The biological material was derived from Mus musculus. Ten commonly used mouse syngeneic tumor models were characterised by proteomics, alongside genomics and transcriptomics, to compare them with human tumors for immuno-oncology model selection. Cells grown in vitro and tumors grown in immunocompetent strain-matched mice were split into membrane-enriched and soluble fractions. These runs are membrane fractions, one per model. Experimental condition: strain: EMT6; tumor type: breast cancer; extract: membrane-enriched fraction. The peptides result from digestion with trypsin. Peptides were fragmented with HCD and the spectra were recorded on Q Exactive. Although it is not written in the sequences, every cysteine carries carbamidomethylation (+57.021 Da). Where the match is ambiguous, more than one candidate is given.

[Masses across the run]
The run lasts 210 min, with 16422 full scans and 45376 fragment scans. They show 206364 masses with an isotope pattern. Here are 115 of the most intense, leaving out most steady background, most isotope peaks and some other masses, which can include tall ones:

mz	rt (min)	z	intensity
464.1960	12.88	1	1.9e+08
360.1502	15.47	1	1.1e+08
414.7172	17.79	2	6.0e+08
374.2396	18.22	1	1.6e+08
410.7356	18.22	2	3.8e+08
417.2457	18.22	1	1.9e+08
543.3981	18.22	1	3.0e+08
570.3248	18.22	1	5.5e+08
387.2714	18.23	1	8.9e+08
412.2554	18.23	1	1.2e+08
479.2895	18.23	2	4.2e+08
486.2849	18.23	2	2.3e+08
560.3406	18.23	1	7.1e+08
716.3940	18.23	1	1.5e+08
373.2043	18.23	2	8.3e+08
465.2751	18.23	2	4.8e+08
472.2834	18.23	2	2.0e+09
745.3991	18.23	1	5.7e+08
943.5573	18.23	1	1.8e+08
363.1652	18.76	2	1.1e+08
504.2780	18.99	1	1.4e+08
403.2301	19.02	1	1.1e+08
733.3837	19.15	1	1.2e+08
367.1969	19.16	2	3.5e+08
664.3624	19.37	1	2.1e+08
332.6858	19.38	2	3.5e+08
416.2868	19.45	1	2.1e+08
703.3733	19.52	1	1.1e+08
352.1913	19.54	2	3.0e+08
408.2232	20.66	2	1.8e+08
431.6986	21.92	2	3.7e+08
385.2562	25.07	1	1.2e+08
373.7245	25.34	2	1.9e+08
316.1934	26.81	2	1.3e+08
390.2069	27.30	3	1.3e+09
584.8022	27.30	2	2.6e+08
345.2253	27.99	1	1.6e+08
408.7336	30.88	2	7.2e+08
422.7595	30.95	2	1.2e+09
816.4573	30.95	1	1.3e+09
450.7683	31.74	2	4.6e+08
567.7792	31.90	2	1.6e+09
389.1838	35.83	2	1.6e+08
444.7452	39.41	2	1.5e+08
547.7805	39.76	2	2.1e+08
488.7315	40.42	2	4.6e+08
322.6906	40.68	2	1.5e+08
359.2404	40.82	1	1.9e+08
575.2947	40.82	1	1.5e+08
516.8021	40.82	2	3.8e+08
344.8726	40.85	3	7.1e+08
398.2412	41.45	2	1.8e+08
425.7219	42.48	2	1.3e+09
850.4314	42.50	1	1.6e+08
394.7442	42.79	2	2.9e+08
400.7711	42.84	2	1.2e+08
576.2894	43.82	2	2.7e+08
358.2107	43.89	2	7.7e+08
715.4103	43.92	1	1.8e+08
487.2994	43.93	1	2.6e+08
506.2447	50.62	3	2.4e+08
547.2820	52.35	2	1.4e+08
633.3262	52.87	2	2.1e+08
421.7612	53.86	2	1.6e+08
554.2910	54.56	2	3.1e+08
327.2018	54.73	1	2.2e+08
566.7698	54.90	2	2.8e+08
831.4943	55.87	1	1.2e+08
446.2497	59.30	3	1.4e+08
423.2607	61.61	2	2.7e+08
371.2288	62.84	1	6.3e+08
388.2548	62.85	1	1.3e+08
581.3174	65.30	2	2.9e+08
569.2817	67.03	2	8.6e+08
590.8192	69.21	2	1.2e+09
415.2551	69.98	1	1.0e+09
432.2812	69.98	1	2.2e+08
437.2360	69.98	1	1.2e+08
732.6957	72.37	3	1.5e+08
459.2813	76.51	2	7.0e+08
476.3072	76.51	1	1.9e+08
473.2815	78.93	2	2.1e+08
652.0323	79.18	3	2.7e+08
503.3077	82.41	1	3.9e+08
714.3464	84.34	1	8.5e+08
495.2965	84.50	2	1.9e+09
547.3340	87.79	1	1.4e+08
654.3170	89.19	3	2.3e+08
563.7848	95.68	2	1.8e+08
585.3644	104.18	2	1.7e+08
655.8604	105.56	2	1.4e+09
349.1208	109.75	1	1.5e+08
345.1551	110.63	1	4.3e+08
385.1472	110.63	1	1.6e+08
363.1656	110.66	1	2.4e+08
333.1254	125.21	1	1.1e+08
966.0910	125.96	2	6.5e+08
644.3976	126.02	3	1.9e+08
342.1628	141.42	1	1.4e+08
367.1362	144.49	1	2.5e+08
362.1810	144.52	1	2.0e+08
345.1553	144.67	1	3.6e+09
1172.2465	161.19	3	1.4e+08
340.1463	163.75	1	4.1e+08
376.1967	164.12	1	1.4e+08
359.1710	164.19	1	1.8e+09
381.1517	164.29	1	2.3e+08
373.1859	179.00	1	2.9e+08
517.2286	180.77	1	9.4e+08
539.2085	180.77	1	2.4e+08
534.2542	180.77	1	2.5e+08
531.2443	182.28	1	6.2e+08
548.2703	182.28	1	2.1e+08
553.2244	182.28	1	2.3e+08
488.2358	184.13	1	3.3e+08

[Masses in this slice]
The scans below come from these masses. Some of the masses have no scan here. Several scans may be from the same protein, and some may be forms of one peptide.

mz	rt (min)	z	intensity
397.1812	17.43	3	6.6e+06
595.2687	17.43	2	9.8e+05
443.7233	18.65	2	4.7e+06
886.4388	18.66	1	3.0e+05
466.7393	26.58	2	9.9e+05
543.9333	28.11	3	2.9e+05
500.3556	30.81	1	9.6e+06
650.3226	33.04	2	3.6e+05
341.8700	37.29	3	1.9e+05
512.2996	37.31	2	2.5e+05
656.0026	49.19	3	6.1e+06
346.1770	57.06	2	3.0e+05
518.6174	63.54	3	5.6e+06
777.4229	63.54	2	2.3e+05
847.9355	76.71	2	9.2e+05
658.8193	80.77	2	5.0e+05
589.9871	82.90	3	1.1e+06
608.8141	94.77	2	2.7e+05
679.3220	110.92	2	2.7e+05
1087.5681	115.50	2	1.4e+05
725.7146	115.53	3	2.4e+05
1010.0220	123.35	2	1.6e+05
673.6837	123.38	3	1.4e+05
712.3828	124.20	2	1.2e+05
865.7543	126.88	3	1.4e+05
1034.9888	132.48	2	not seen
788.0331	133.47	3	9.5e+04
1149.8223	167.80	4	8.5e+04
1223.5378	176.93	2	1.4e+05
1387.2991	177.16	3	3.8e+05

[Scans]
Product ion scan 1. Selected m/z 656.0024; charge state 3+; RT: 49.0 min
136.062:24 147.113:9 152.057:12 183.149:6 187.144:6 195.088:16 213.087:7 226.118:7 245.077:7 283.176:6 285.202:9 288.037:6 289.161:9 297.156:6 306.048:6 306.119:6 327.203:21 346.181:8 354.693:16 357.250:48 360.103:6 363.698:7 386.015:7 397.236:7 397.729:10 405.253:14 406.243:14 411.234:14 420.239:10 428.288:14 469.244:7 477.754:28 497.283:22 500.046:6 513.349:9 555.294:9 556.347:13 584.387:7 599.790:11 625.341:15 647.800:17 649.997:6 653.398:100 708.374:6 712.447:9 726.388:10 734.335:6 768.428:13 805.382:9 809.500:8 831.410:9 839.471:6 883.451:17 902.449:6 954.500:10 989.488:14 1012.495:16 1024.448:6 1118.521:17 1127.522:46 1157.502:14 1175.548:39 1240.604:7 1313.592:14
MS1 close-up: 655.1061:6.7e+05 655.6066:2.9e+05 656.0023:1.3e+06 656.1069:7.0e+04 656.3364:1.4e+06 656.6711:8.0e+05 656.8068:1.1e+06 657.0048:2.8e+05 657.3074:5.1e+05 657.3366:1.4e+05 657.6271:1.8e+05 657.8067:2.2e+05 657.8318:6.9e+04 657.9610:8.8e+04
What each peak is:
147.11	y1
357.25	y3
428.29	y4
556.35	y6
653.40	y7
327.20	y7^2
768.43	y8
883.45	y9
1012.50	y10
1127.52	y11
1240.60	y12
285.20	b2
497.28	b4
625.34	b5
726.39	b6
363.70	b6^2
839.47	b7
420.24	b7^2
954.50	b8
477.75	b8^2
599.79	b10^2
1313.59	b11
734.34	b13^2
805.38	b15^2
708.37	b6-18
354.69	b6-18^2
411.23	b7-18^2
469.24	b8-17^2
650.00	precursor-18^3
213.09	internal PD
226.12	internal PGA
245.08	internal DE
297.16	internal PGAA
360.10	internal DED
Assignment: RKPDQTLDEDDPGAAPLK
Match confidence: confident
Protein: Basigin (Bsg, P18572)
Apparently also in the isolation window: HGESAWNLENR, charge 2, m/z 656.81; its peaks: b2 195.09, y2 289.16, y6 831.41, y7 902.45, b9 1024.45, y9 1118.52, y10 1175.55

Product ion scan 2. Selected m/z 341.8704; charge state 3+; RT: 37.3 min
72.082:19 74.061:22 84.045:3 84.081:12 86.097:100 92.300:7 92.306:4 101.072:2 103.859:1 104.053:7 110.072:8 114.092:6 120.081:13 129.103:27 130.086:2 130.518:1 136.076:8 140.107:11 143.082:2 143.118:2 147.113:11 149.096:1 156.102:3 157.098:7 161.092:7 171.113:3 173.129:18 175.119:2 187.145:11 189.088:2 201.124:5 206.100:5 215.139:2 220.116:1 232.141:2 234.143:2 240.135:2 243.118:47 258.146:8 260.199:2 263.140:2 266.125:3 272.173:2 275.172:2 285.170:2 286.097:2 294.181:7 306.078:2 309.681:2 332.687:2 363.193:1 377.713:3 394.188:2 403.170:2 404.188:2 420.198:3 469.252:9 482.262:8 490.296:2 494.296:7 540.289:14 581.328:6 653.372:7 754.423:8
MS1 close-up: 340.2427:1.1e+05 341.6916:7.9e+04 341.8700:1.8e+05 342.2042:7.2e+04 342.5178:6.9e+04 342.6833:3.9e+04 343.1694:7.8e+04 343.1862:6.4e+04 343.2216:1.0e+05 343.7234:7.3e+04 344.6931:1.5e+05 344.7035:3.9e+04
What each peak is:
147.11	y1
74.06	y1^2
275.17	y2
469.25	y4
540.29	y5
653.37	y6
754.42	y7
377.71	y7^2
285.17	y8^3
171.11	b2
129.10	y1-18
130.09	y1-17
258.15	y2-17
143.12	a2
157.10	internal GV
173.13	internal VT-28
187.15	internal TL-28
201.12	internal VT
215.14	internal TL
266.13	internal HQ
72.08	Imm-V
84.05	Imm-Q-17
84.08	Imm-K-17
86.10	Imm-L/I
101.07	Imm-Q
110.07	Imm-H
Assignment: IGVTLAGHQK
Match confidence: confident
Protein: Ephrin type-B receptor 4 (Ephb4, P54761) (or a close relative)

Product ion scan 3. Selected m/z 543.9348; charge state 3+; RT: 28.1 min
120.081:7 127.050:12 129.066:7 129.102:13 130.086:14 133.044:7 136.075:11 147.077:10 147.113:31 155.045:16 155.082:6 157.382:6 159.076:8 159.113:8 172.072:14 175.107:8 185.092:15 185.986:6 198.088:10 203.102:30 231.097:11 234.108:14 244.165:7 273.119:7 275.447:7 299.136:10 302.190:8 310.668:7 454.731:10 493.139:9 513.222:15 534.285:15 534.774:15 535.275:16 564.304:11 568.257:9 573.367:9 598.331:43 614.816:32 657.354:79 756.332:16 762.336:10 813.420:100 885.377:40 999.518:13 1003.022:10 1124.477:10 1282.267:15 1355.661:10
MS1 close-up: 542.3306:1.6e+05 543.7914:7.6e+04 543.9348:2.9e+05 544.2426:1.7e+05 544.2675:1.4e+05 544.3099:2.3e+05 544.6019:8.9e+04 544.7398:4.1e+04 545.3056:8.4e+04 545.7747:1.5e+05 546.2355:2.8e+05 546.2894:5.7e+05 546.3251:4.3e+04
What each peak is:
147.11	y1
598.33	y5
813.42	y7
999.52	y9
614.82	y12^2
172.07	b2
273.12	b3
129.10	y1-18
130.09	y1-17
155.05	b2-17
Assignment: GNTETGASVSQTNHVK
Match confidence: confident
Protein: Cyclin-dependent kinase 13 (Cdk13, Q69ZA1)

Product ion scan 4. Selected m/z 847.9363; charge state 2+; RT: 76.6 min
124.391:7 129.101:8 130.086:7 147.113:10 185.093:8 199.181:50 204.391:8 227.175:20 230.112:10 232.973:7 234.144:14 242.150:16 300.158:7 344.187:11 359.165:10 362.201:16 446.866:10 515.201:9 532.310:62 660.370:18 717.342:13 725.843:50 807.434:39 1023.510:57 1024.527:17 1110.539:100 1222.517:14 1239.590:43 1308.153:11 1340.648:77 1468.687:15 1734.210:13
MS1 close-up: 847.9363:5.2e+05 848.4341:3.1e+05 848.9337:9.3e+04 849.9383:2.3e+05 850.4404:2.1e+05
What each peak is:
147.11	y1
234.14	y2
362.20	y3
532.31	y5
660.37	y6
807.43	y7
1023.51	y9
1110.54	y10
1239.59	y11
1468.69	y13
227.18	b2
129.10	y1-18
130.09	y1-17
725.84	y13-18^2
199.18	a2
230.11	internal QT
242.15	internal LQ
Assignment: LLQTESSEFQGLQSK
Match confidence: confident
Protein: Isoform 2 of Inhibitor of nuclear factor kappa-B kinase-interacting protein (Ikbip, Q9DBZ1-2) (or a close relative)

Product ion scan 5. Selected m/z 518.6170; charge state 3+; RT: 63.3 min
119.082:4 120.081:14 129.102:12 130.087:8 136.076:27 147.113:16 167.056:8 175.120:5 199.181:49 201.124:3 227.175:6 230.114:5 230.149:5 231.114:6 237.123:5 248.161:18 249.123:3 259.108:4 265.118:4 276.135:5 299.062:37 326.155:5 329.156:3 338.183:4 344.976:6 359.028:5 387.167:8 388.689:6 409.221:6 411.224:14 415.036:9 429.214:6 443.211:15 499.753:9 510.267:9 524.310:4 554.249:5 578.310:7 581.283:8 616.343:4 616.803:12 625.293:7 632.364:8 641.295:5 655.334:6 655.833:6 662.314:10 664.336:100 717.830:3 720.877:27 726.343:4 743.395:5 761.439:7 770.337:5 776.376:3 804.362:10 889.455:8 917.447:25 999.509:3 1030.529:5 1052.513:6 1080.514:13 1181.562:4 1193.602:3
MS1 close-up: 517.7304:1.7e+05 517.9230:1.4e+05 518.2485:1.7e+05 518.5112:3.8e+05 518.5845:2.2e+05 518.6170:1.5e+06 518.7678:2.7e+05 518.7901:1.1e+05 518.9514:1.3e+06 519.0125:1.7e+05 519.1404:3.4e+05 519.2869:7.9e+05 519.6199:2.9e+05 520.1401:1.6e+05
What each peak is:
147.11	y1
248.16	y2
411.22	y3
524.31	y4
999.51	y8
578.31	y9^2
664.34	y11^2
720.88	y12^2
227.18	b2
1030.53	b9
129.10	y1-18
130.09	y1-17
230.15	y2-18
655.33	y11-18^2
199.18	a2
237.12	internal TY-28
265.12	internal TY
329.16	internal GDR
136.08	Imm-Y
655.83	y11-18^2 iso1
Assignment: LIGDRPNTYIYTK
Match confidence: confident
Protein: Fatty acyl-CoA reductase 1 (Far1, Q922J9)

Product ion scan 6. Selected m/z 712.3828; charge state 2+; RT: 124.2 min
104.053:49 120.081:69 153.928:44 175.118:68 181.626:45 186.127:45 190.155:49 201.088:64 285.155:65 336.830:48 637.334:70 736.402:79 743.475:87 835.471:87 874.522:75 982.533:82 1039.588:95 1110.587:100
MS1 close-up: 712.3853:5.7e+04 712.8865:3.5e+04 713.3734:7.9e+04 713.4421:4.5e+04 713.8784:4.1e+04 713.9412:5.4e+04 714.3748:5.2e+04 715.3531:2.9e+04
What each peak is:
175.12	y1
637.33	y5
736.40	y6
835.47	y7
982.53	y8
1110.59	y10
201.09	b2
120.08	Imm-F
Assignment: EALGAFVVFDISR
Match confidence: confident
Protein: Ras-related protein Rab-32 (Rab32, Q9CZE3)

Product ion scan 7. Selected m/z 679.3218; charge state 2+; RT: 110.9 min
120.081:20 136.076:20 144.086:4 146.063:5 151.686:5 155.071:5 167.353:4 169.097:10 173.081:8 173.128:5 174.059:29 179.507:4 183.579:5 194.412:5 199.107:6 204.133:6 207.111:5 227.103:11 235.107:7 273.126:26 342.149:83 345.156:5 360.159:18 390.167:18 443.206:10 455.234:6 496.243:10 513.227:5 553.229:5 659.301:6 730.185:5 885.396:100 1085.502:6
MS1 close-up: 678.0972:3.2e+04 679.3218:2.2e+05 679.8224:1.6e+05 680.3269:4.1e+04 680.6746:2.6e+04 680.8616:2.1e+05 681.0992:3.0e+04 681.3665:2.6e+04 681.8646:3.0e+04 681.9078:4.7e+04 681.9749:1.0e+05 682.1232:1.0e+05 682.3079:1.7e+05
What each peak is:
204.13	y2
496.24	y4
659.30	y5
885.40	y7
443.21	y7^2
1085.50	y9
174.06	b1
273.13	b2
360.16	b3
342.15	b3-18
455.23	b4-18
146.06	a1
199.11	internal PE-28
227.10	internal PE
390.17	internal PEY
553.23	internal PEYY
136.08	Imm-Y
Assignment: (ac)-MVSIPEYYEGK
Match confidence: confident
Protein: Fatty acyl-CoA reductase 1 (Far1, Q922J9)

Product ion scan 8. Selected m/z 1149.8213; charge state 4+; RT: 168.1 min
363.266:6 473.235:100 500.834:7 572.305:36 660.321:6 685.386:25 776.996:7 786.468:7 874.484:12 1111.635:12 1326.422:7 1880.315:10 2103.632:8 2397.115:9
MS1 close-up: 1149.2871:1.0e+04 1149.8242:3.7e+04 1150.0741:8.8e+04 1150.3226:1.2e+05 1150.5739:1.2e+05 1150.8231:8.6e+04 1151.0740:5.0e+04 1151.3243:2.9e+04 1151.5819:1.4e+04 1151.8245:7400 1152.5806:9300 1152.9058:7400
What each peak is:
473.24	y3
572.31	y4
Assignment: VMQKLDDDGLPFIGAKLEYGDPYYSYLNLNTGEGFVVYYK with an M+1 precursor
Match confidence: tentative
Lower-ranked matches: RNTVIGTPFWMAPEVIQEIGYNCVADIWSLGITSIEMAEGK (doubtful)
Protein: DNA-directed RNA polymerase I subunit RPA2 (Polr1b, P70700), if the peptide is right

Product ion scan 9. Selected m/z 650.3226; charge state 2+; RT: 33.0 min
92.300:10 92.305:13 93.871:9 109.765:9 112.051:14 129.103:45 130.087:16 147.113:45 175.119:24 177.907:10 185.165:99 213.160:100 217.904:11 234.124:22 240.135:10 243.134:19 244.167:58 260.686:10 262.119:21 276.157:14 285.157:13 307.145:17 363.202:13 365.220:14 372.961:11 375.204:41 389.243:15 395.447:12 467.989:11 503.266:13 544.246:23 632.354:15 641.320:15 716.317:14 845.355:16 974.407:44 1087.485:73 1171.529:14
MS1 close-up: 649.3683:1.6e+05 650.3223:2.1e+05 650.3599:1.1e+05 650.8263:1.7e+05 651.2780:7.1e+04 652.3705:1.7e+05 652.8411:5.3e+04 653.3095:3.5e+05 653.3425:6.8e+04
What each peak is:
147.11	y1
716.32	y6
845.36	y7
974.41	y8
1087.49	y9
544.25	y9^2
213.16	b2
129.10	y1-18
130.09	y1-17
185.17	a2
641.32	precursor-18^2
243.13	internal IE
Assignment: IVIEEGCHSQK
Match confidence: confident
Protein: DNA-directed RNA polymerase I subunit RPA2 (Polr1b, P70700)

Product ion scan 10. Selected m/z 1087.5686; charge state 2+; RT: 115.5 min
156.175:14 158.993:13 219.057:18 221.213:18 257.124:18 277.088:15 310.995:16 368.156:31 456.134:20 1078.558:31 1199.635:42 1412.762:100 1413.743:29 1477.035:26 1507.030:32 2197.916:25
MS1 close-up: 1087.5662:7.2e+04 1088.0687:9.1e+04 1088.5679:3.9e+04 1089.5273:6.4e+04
What each peak is:
1199.64	y10
1412.76	y12
257.12	b2
368.16	b3-17
1078.56	precursor-18^2
Assignment: QQQYTLNVEQNVAEQLLR
Match confidence: tentative
Protein: Dynactin associated protein (Dynap, Q9D7M5), if the peptide is right

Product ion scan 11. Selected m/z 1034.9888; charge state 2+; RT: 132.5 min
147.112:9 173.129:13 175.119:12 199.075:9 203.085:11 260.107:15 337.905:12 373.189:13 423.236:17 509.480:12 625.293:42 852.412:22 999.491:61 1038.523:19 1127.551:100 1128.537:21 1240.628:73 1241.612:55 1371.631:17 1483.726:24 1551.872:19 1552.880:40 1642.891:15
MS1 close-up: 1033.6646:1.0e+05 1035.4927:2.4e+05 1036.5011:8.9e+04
What each peak is:
175.12	y1
423.24	y3
625.29	y5
852.41	y7
999.49	y8
1127.55	y9
1240.63	y10
Assignment: LDDGWNQIQFNLSDFTR
Match confidence: fairly confident
Protein: Cilia- and flagella-associated protein 20 (Cfap20, Q8BTU1)

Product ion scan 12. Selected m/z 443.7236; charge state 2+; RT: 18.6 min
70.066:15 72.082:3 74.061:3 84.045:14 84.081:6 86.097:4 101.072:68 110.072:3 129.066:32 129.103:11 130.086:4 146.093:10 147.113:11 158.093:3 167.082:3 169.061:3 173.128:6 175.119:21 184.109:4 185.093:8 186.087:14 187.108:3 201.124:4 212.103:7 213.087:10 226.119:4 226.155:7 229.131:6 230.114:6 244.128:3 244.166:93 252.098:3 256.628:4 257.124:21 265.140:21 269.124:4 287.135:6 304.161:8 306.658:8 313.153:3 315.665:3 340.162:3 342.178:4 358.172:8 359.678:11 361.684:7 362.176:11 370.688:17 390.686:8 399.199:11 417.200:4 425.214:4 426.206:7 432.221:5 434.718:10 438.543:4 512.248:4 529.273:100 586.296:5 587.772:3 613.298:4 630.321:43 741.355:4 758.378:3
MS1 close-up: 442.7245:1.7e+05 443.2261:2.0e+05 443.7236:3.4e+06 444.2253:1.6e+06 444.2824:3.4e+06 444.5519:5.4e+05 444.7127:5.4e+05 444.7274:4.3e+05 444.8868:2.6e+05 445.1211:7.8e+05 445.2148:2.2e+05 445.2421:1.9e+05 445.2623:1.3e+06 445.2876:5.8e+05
What each peak is:
175.12	y1
304.16	y2
432.22	y3
529.27	y4
265.14	y4^2
630.32	y5
315.67	y5^2
758.38	y6
129.07	b2
257.12	b3
358.17	b4
158.09	y1-17
287.14	y2-17
512.25	y4-17
256.63	y4-17^2
613.30	y5-17
306.66	y5-18^2
741.36	y6-17
370.69	y6-18^2
399.20	y7-18^2
340.16	b4-18
101.07	a2
229.13	a3
434.72	precursor-18^2
186.09	internal GQ
212.10	internal QT-18
226.12	internal PQ
230.11	internal QT
70.07	Imm-P
74.06	Imm-T
84.05	Imm-E-18
Assignment: AGQTPQER
Match confidence: confident
Protein: Fatty acyl-CoA reductase 1 (Far1, Q922J9)

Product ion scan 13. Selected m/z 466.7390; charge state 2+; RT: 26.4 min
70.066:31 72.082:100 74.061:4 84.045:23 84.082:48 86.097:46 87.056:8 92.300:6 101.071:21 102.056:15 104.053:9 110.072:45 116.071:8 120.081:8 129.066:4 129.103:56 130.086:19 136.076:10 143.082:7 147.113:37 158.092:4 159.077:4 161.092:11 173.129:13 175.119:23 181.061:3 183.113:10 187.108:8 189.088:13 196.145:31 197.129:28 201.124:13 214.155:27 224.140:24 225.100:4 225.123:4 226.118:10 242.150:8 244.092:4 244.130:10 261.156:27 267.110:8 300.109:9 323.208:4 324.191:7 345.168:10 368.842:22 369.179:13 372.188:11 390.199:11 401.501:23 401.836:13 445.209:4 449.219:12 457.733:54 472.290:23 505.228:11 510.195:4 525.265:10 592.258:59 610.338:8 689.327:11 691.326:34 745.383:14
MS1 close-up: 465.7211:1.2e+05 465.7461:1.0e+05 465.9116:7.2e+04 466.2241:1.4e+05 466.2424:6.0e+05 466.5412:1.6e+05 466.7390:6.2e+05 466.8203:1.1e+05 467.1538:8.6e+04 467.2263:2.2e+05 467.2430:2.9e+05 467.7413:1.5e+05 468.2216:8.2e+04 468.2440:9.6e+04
What each peak is:
147.11	y1
261.16	y2
390.20	y3
505.23	y4
592.26	y5
691.33	y6
242.15	b2
129.10	y1-18
130.09	y1-17
244.13	y2-17
372.19	y3-18
224.14	b2-18
225.12	b2-17
323.21	b3-18
324.19	b3-17
525.27	b5-18
101.07	a1
214.16	a2
457.73	precursor-18^2
187.11	internal VS
244.09	internal EN
72.08	Imm-V
84.05	Imm-E-18
84.08	Imm-K-17
86.10	Imm-L/I
87.06	Imm-N
102.06	Imm-E
Assignment: QLVSDENK
Match confidence: confident
Protein: Large ribosomal subunit protein uL3m (Mrpl3, Q99N95)

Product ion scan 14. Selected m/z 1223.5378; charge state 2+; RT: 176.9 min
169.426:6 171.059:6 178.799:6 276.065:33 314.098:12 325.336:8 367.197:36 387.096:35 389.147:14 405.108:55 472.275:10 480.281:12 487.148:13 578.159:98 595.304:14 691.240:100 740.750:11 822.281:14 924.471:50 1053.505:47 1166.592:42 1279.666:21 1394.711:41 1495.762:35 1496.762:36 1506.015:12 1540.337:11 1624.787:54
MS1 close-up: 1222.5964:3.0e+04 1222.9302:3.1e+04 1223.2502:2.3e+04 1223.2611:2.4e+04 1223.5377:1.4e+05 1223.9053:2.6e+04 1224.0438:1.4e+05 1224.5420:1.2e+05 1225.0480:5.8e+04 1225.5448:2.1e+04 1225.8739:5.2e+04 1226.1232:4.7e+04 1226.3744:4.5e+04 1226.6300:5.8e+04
What each peak is:
367.20	y3
480.28	y4
595.30	y5
924.47	y8
1053.51	y9
1166.59	y10
1279.67	y11
1394.71	y12
1495.76	y13
1624.79	y14
578.16	b4
691.24	b5
822.28	b6
276.07	internal CD
387.10	internal ECD-18
389.15	internal CDL
405.11	internal ECD
1496.76	y13 iso1
Assignment: (ac)-MECDLMETDILESLEDLGYK
Match confidence: confident
Protein: Protein FAM98A (Fam98a, Q3TJZ6)

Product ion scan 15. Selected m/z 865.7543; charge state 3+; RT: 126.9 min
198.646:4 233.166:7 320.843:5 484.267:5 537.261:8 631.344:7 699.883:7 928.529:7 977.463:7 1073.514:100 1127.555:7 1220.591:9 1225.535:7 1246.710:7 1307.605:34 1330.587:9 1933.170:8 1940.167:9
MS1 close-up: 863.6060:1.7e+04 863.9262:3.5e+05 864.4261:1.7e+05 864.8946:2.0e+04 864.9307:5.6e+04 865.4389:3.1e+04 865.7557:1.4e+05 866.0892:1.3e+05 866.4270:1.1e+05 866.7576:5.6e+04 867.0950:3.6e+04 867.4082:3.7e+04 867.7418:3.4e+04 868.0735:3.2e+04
What each peak is:
631.34	y5
1073.51	y9
537.26	y9^2
1220.59	y10
1307.61	y11
233.17	a2
Assignment: FLVENMLANQQSFPSEEIDLDR
Match confidence: tentative
Protein: Ras-related protein Rab-32 (Rab32, Q9CZE3), if the peptide is right

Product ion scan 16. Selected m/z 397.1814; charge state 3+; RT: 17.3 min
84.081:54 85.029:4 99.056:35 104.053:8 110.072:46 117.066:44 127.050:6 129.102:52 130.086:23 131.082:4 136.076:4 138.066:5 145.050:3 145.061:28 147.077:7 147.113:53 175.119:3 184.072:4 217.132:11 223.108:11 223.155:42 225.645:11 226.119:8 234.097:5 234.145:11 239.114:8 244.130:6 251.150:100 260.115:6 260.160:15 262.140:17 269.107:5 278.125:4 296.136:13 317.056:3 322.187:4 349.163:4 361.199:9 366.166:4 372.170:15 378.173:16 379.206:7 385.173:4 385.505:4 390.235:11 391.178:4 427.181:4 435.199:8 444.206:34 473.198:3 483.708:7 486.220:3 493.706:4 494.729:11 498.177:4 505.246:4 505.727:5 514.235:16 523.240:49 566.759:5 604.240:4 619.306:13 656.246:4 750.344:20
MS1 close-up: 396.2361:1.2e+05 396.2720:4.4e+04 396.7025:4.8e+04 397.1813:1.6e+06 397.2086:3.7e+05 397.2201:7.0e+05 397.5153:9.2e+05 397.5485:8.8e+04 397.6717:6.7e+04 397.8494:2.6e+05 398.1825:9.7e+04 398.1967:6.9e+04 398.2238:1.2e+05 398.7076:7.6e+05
What each peak is:
147.11	y1
262.14	y2
390.24	y3
619.31	y5
750.34	y6
444.21	y7^2
494.73	y8^2
523.24	y9^2
349.16	y9^3
566.76	y10^2
378.17	y10^3
145.06	b2
129.10	y1-18
130.09	y1-17
244.13	y2-18
435.20	y7-18^2
486.22	y8-17^2
514.24	y9-18^2
127.05	b2-18
184.07	b3-18
117.07	a2
391.18	precursor-18^3
239.11	internal TH
269.11	internal HM
278.13	internal GTH-18
296.14	internal GTH
473.20	internal NDKD
498.18	internal HMND
84.08	Imm-K-17
104.05	Imm-M
110.07	Imm-H
Assignment: GSGTHMNDKDK
Match confidence: confident
Protein: Basigin (Bsg, P18572)

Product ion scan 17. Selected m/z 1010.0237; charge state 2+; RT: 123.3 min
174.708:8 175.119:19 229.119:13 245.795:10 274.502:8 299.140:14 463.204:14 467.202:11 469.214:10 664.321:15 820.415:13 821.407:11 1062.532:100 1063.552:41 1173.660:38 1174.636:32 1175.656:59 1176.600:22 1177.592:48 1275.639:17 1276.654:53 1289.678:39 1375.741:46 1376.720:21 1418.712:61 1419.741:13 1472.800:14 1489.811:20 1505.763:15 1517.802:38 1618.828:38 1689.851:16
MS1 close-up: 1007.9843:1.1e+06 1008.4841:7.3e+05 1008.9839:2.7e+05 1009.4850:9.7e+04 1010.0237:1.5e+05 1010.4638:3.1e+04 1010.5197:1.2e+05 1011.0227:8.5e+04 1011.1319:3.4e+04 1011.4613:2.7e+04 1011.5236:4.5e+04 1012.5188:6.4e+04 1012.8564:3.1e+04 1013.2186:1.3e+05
What each peak is:
175.12	y1
664.32	y6
1062.53	y10
1289.68	y12
1418.71	y13
1517.80	y14
1618.83	y15
1689.85	y16
229.12	b2
Assignment: VETATVENIGDLLSSSIDR
Match confidence: fairly confident
Protein: Isoform 2 of Inhibitor of nuclear factor kappa-B kinase-interacting protein (Ikbip, Q9DBZ1-2)

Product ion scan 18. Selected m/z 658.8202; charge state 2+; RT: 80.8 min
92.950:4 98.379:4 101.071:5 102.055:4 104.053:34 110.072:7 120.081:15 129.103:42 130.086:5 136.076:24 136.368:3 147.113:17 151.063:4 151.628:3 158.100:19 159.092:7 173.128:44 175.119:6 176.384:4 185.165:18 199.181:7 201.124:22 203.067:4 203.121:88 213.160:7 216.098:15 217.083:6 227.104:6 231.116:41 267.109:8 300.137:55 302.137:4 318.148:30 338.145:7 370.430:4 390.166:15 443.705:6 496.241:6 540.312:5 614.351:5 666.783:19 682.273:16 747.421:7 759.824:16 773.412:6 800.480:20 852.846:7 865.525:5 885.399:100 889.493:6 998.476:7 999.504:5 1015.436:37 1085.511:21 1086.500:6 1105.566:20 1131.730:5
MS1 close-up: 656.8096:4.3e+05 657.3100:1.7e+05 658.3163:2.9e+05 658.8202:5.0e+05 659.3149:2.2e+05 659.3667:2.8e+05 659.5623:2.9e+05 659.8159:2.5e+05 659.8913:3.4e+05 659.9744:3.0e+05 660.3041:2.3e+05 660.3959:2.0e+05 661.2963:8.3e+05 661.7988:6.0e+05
What each peak is:
147.11	y1
496.24	y4
885.40	y7
998.48	y8
1085.51	y9
231.12	b2
318.15	b3
129.10	y1-18
130.09	y1-17
300.14	b3-18
203.12	a2
173.13	internal SI-28
201.12	internal SI
227.10	internal PE
390.17	internal PEY
682.27	internal PEYYE
102.06	Imm-E
104.05	Imm-M
136.08	Imm-Y
Assignment: MVSIPEYYEGK with an M+1 precursor
Match confidence: confident
Protein: Fatty acyl-CoA reductase 1 (Far1, Q922J9)

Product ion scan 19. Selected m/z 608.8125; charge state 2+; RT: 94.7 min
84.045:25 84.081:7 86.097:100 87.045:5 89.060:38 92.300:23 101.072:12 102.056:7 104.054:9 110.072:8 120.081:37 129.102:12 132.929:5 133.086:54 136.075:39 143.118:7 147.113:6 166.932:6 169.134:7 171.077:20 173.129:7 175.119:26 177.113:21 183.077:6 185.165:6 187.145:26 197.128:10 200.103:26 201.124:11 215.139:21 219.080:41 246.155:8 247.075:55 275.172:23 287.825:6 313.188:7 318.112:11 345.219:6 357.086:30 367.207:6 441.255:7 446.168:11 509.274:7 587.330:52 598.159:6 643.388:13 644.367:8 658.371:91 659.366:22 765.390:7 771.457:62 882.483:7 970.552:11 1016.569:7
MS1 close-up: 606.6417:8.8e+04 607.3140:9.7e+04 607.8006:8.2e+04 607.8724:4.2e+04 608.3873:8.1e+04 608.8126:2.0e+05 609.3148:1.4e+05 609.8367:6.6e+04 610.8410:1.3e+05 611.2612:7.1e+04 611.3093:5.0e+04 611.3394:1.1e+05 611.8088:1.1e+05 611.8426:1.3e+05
What each peak is:
175.12	y1
246.16	y2
587.33	y5
658.37	y6
771.46	y7
970.55	y9
247.08	b2
318.11	b3
446.17	b4
882.48	y8-17
219.08	a2
200.10	internal AQ
313.19	internal AQI
84.05	Imm-Q-17
86.10	Imm-L/I
101.07	Imm-Q
104.05	Imm-M
Assignment: DMAQIAPMLAR
Match confidence: confident
Protein: Protein-tyrosine sulfotransferase 2 (Tpst2, O88856)

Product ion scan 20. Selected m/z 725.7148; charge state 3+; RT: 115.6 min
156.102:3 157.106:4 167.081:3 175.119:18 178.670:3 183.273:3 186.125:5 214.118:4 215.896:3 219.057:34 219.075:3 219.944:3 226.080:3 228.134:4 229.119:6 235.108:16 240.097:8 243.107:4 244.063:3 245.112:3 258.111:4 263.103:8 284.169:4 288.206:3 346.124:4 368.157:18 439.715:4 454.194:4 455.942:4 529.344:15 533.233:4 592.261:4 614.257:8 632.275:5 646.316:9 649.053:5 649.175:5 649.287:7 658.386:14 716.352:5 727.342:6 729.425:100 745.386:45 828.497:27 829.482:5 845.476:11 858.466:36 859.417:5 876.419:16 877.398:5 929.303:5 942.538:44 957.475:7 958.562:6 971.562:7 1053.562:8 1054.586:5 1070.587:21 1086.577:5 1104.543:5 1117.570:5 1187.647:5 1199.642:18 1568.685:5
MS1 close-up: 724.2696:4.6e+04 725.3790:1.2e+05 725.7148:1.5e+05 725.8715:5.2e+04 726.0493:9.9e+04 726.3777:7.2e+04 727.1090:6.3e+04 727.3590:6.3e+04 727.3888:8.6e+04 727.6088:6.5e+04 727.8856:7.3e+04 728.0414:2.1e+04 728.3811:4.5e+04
What each peak is:
175.12	y1
288.21	y2
529.34	y4
658.39	y5
729.43	y6
828.50	y7
942.54	y8
1070.59	y9
1199.64	y10
649.29	b5
876.42	b7
1104.54	b9
1053.56	y9-17
240.10	b2-17
368.16	b3-17
632.28	b5-17
957.48	b8-18
186.13	internal NV-28
214.12	internal NV
228.13	internal LN
229.12	internal VE
243.11	internal QN
258.11	internal EQ
Assignment: QQQYTLNVEQNVAEQLLR with an M+1 precursor
Match confidence: confident
Protein: Dynactin associated protein (Dynap, Q9D7M5)

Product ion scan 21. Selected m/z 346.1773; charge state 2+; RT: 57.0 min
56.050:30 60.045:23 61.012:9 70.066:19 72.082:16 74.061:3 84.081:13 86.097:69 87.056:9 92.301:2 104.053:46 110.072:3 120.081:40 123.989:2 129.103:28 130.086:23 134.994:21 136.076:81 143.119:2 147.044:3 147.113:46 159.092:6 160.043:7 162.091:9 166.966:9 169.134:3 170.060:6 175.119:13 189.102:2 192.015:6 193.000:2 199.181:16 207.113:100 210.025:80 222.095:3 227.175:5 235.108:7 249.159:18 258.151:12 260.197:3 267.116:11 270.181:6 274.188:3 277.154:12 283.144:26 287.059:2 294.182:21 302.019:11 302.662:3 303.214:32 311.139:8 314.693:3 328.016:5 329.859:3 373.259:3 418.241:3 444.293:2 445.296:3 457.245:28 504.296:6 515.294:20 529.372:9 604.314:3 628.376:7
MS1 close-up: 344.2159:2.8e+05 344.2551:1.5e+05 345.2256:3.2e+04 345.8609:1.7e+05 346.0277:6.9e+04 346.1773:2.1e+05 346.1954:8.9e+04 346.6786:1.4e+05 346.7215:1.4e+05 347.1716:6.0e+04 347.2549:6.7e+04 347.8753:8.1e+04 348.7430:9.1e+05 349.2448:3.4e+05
What each peak is: none
Assignment: no confident match

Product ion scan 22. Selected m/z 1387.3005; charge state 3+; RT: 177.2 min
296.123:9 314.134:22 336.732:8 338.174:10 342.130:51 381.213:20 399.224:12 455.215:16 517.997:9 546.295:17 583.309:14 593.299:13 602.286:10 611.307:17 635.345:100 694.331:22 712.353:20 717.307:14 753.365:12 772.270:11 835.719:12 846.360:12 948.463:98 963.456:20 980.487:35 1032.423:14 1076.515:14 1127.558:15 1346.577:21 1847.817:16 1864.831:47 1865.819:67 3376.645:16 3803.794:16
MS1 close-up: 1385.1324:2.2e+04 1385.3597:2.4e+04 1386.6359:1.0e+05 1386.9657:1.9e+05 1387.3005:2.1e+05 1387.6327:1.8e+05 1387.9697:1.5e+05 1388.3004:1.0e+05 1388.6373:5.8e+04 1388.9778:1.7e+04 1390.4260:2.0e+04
What each peak is:
338.17	y3
635.35	y6
948.46	y9
1076.52	y10
980.49	b8
1864.83	b16
963.46	b8-17
1847.82	b16-17
296.12	internal PSE-18
314.13	internal PSE
342.13	internal PED
399.22	internal PSIT
455.22	internal LPED
546.30	internal PSITF
602.29	internal PEDLF
611.31	internal PSEPSI
717.31	internal PEDLFD
753.37	internal PFPTYF
1865.82	b16 iso1
Assignment: NLPFPTYFPDGDEEELPEDLFDESVWQPSEPSITFA with an M+2 precursor
Match confidence: tentative
Protein: Large ribosomal subunit protein uL3m (Mrpl3, Q99N95), if the peptide is right

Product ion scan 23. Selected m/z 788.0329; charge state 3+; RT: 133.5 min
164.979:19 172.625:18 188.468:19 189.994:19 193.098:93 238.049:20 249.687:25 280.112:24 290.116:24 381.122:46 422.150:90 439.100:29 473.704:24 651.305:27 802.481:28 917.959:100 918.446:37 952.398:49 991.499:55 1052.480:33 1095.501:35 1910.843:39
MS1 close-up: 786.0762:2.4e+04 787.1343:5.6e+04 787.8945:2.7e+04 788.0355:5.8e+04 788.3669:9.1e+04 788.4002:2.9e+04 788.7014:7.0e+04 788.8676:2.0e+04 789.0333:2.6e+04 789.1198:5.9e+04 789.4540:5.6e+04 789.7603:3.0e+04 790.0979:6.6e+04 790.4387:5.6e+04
What each peak is:
952.40	y8
651.31	y11^2
917.96	y16^2
991.50	y17^2
381.12	b3
193.10	a2
Assignment: GYCFVSYLAHLVGDQDQFDK
Match confidence: tentative
Protein: Aminopeptidase B (Rnpep, Q8VCT3), if the peptide is right

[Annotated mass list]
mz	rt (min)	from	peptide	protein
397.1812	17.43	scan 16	GSGTHMNDKDK	Bsg
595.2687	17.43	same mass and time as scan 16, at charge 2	GSGTHMNDKDK	Bsg
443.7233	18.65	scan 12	AGQTPQER	Far1
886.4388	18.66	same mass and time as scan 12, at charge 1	AGQTPQER	Far1
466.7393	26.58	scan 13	QLVSDENK	Mrpl3
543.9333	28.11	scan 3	GNTETGASVSQTNHVK	Cdk13
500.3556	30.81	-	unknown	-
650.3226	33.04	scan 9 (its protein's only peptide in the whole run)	IVIEEGCHSQK	Polr1b (rests on one peptide)
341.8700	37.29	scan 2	IGVTLAGHQK	Ephb4 (or a close relative)
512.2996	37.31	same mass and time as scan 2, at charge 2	IGVTLAGHQK	Ephb4 (or a close relative)
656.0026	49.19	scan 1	RKPDQTLDEDDPGAAPLK	Bsg
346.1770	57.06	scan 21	unknown	-
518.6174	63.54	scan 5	LIGDRPNTYIYTK	Far1
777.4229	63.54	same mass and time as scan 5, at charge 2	LIGDRPNTYIYTK	Far1
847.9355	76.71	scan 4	LLQTESSEFQGLQSK	Ikbip (or a close relative)
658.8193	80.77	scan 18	MVSIPEYYEGK with an M+1 precursor	Far1
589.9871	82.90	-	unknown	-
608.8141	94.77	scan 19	DMAQIAPMLAR	Tpst2
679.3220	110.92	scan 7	(ac)-MVSIPEYYEGK	Far1
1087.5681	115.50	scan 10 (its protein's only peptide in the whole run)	QQQYTLNVEQNVAEQLLR (uncertain)	Dynap, if the peptide is right (rests on one peptide)
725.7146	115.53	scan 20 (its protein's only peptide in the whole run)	QQQYTLNVEQNVAEQLLR with an M+1 precursor	Dynap (rests on one peptide)
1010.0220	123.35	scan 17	VETATVENIGDLLSSSIDR	Ikbip
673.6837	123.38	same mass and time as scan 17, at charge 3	VETATVENIGDLLSSSIDR	Ikbip
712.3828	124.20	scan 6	EALGAFVVFDISR	Rab32
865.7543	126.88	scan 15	FLVENMLANQQSFPSEEIDLDR (uncertain)	Rab32, if the peptide is right
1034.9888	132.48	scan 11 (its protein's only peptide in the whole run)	LDDGWNQIQFNLSDFTR	Cfap20 (rests on one peptide)
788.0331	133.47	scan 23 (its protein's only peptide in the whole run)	GYCFVSYLAHLVGDQDQFDK (uncertain)	Rnpep, if the peptide is right (rests on one peptide)
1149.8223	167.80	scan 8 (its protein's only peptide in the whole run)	VMQKLDDDGLPFIGAKLEYGDPYYSYLNLNTGEGFVVYYK with an M+1 precursor (uncertain)	Polr1b, if the peptide is right (rests on one peptide)
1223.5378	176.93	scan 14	(ac)-MECDLMETDILESLEDLGYK	Fam98a
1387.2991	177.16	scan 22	NLPFPTYFPDGDEEELPEDLFDESVWQPSEPSITFA with an M+2 precursor (uncertain)	Mrpl3, if the peptide is right

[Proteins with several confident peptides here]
- Scans 1 and 16: 2 peptides of Basigin (Bsg, P18572). These scans cover residues 353-381 of its 389 residues.
- Scans 4 and 17: 2 peptides of Isoform 2 of Inhibitor of nuclear factor kappa-B kinase-interacting protein (Ikbip, Q9DBZ1-2). These scans cover residues 75-89 and 203-221 of its 345 residues. 1 of the peptides could also come from a close relative.
- Scans 5, 7, 12 and 18: 3 peptides of Fatty acyl-CoA reductase 1 (Far1, Q922J9). These scans cover residues 1-11, 48-55 and 196-208 of its 515 residues.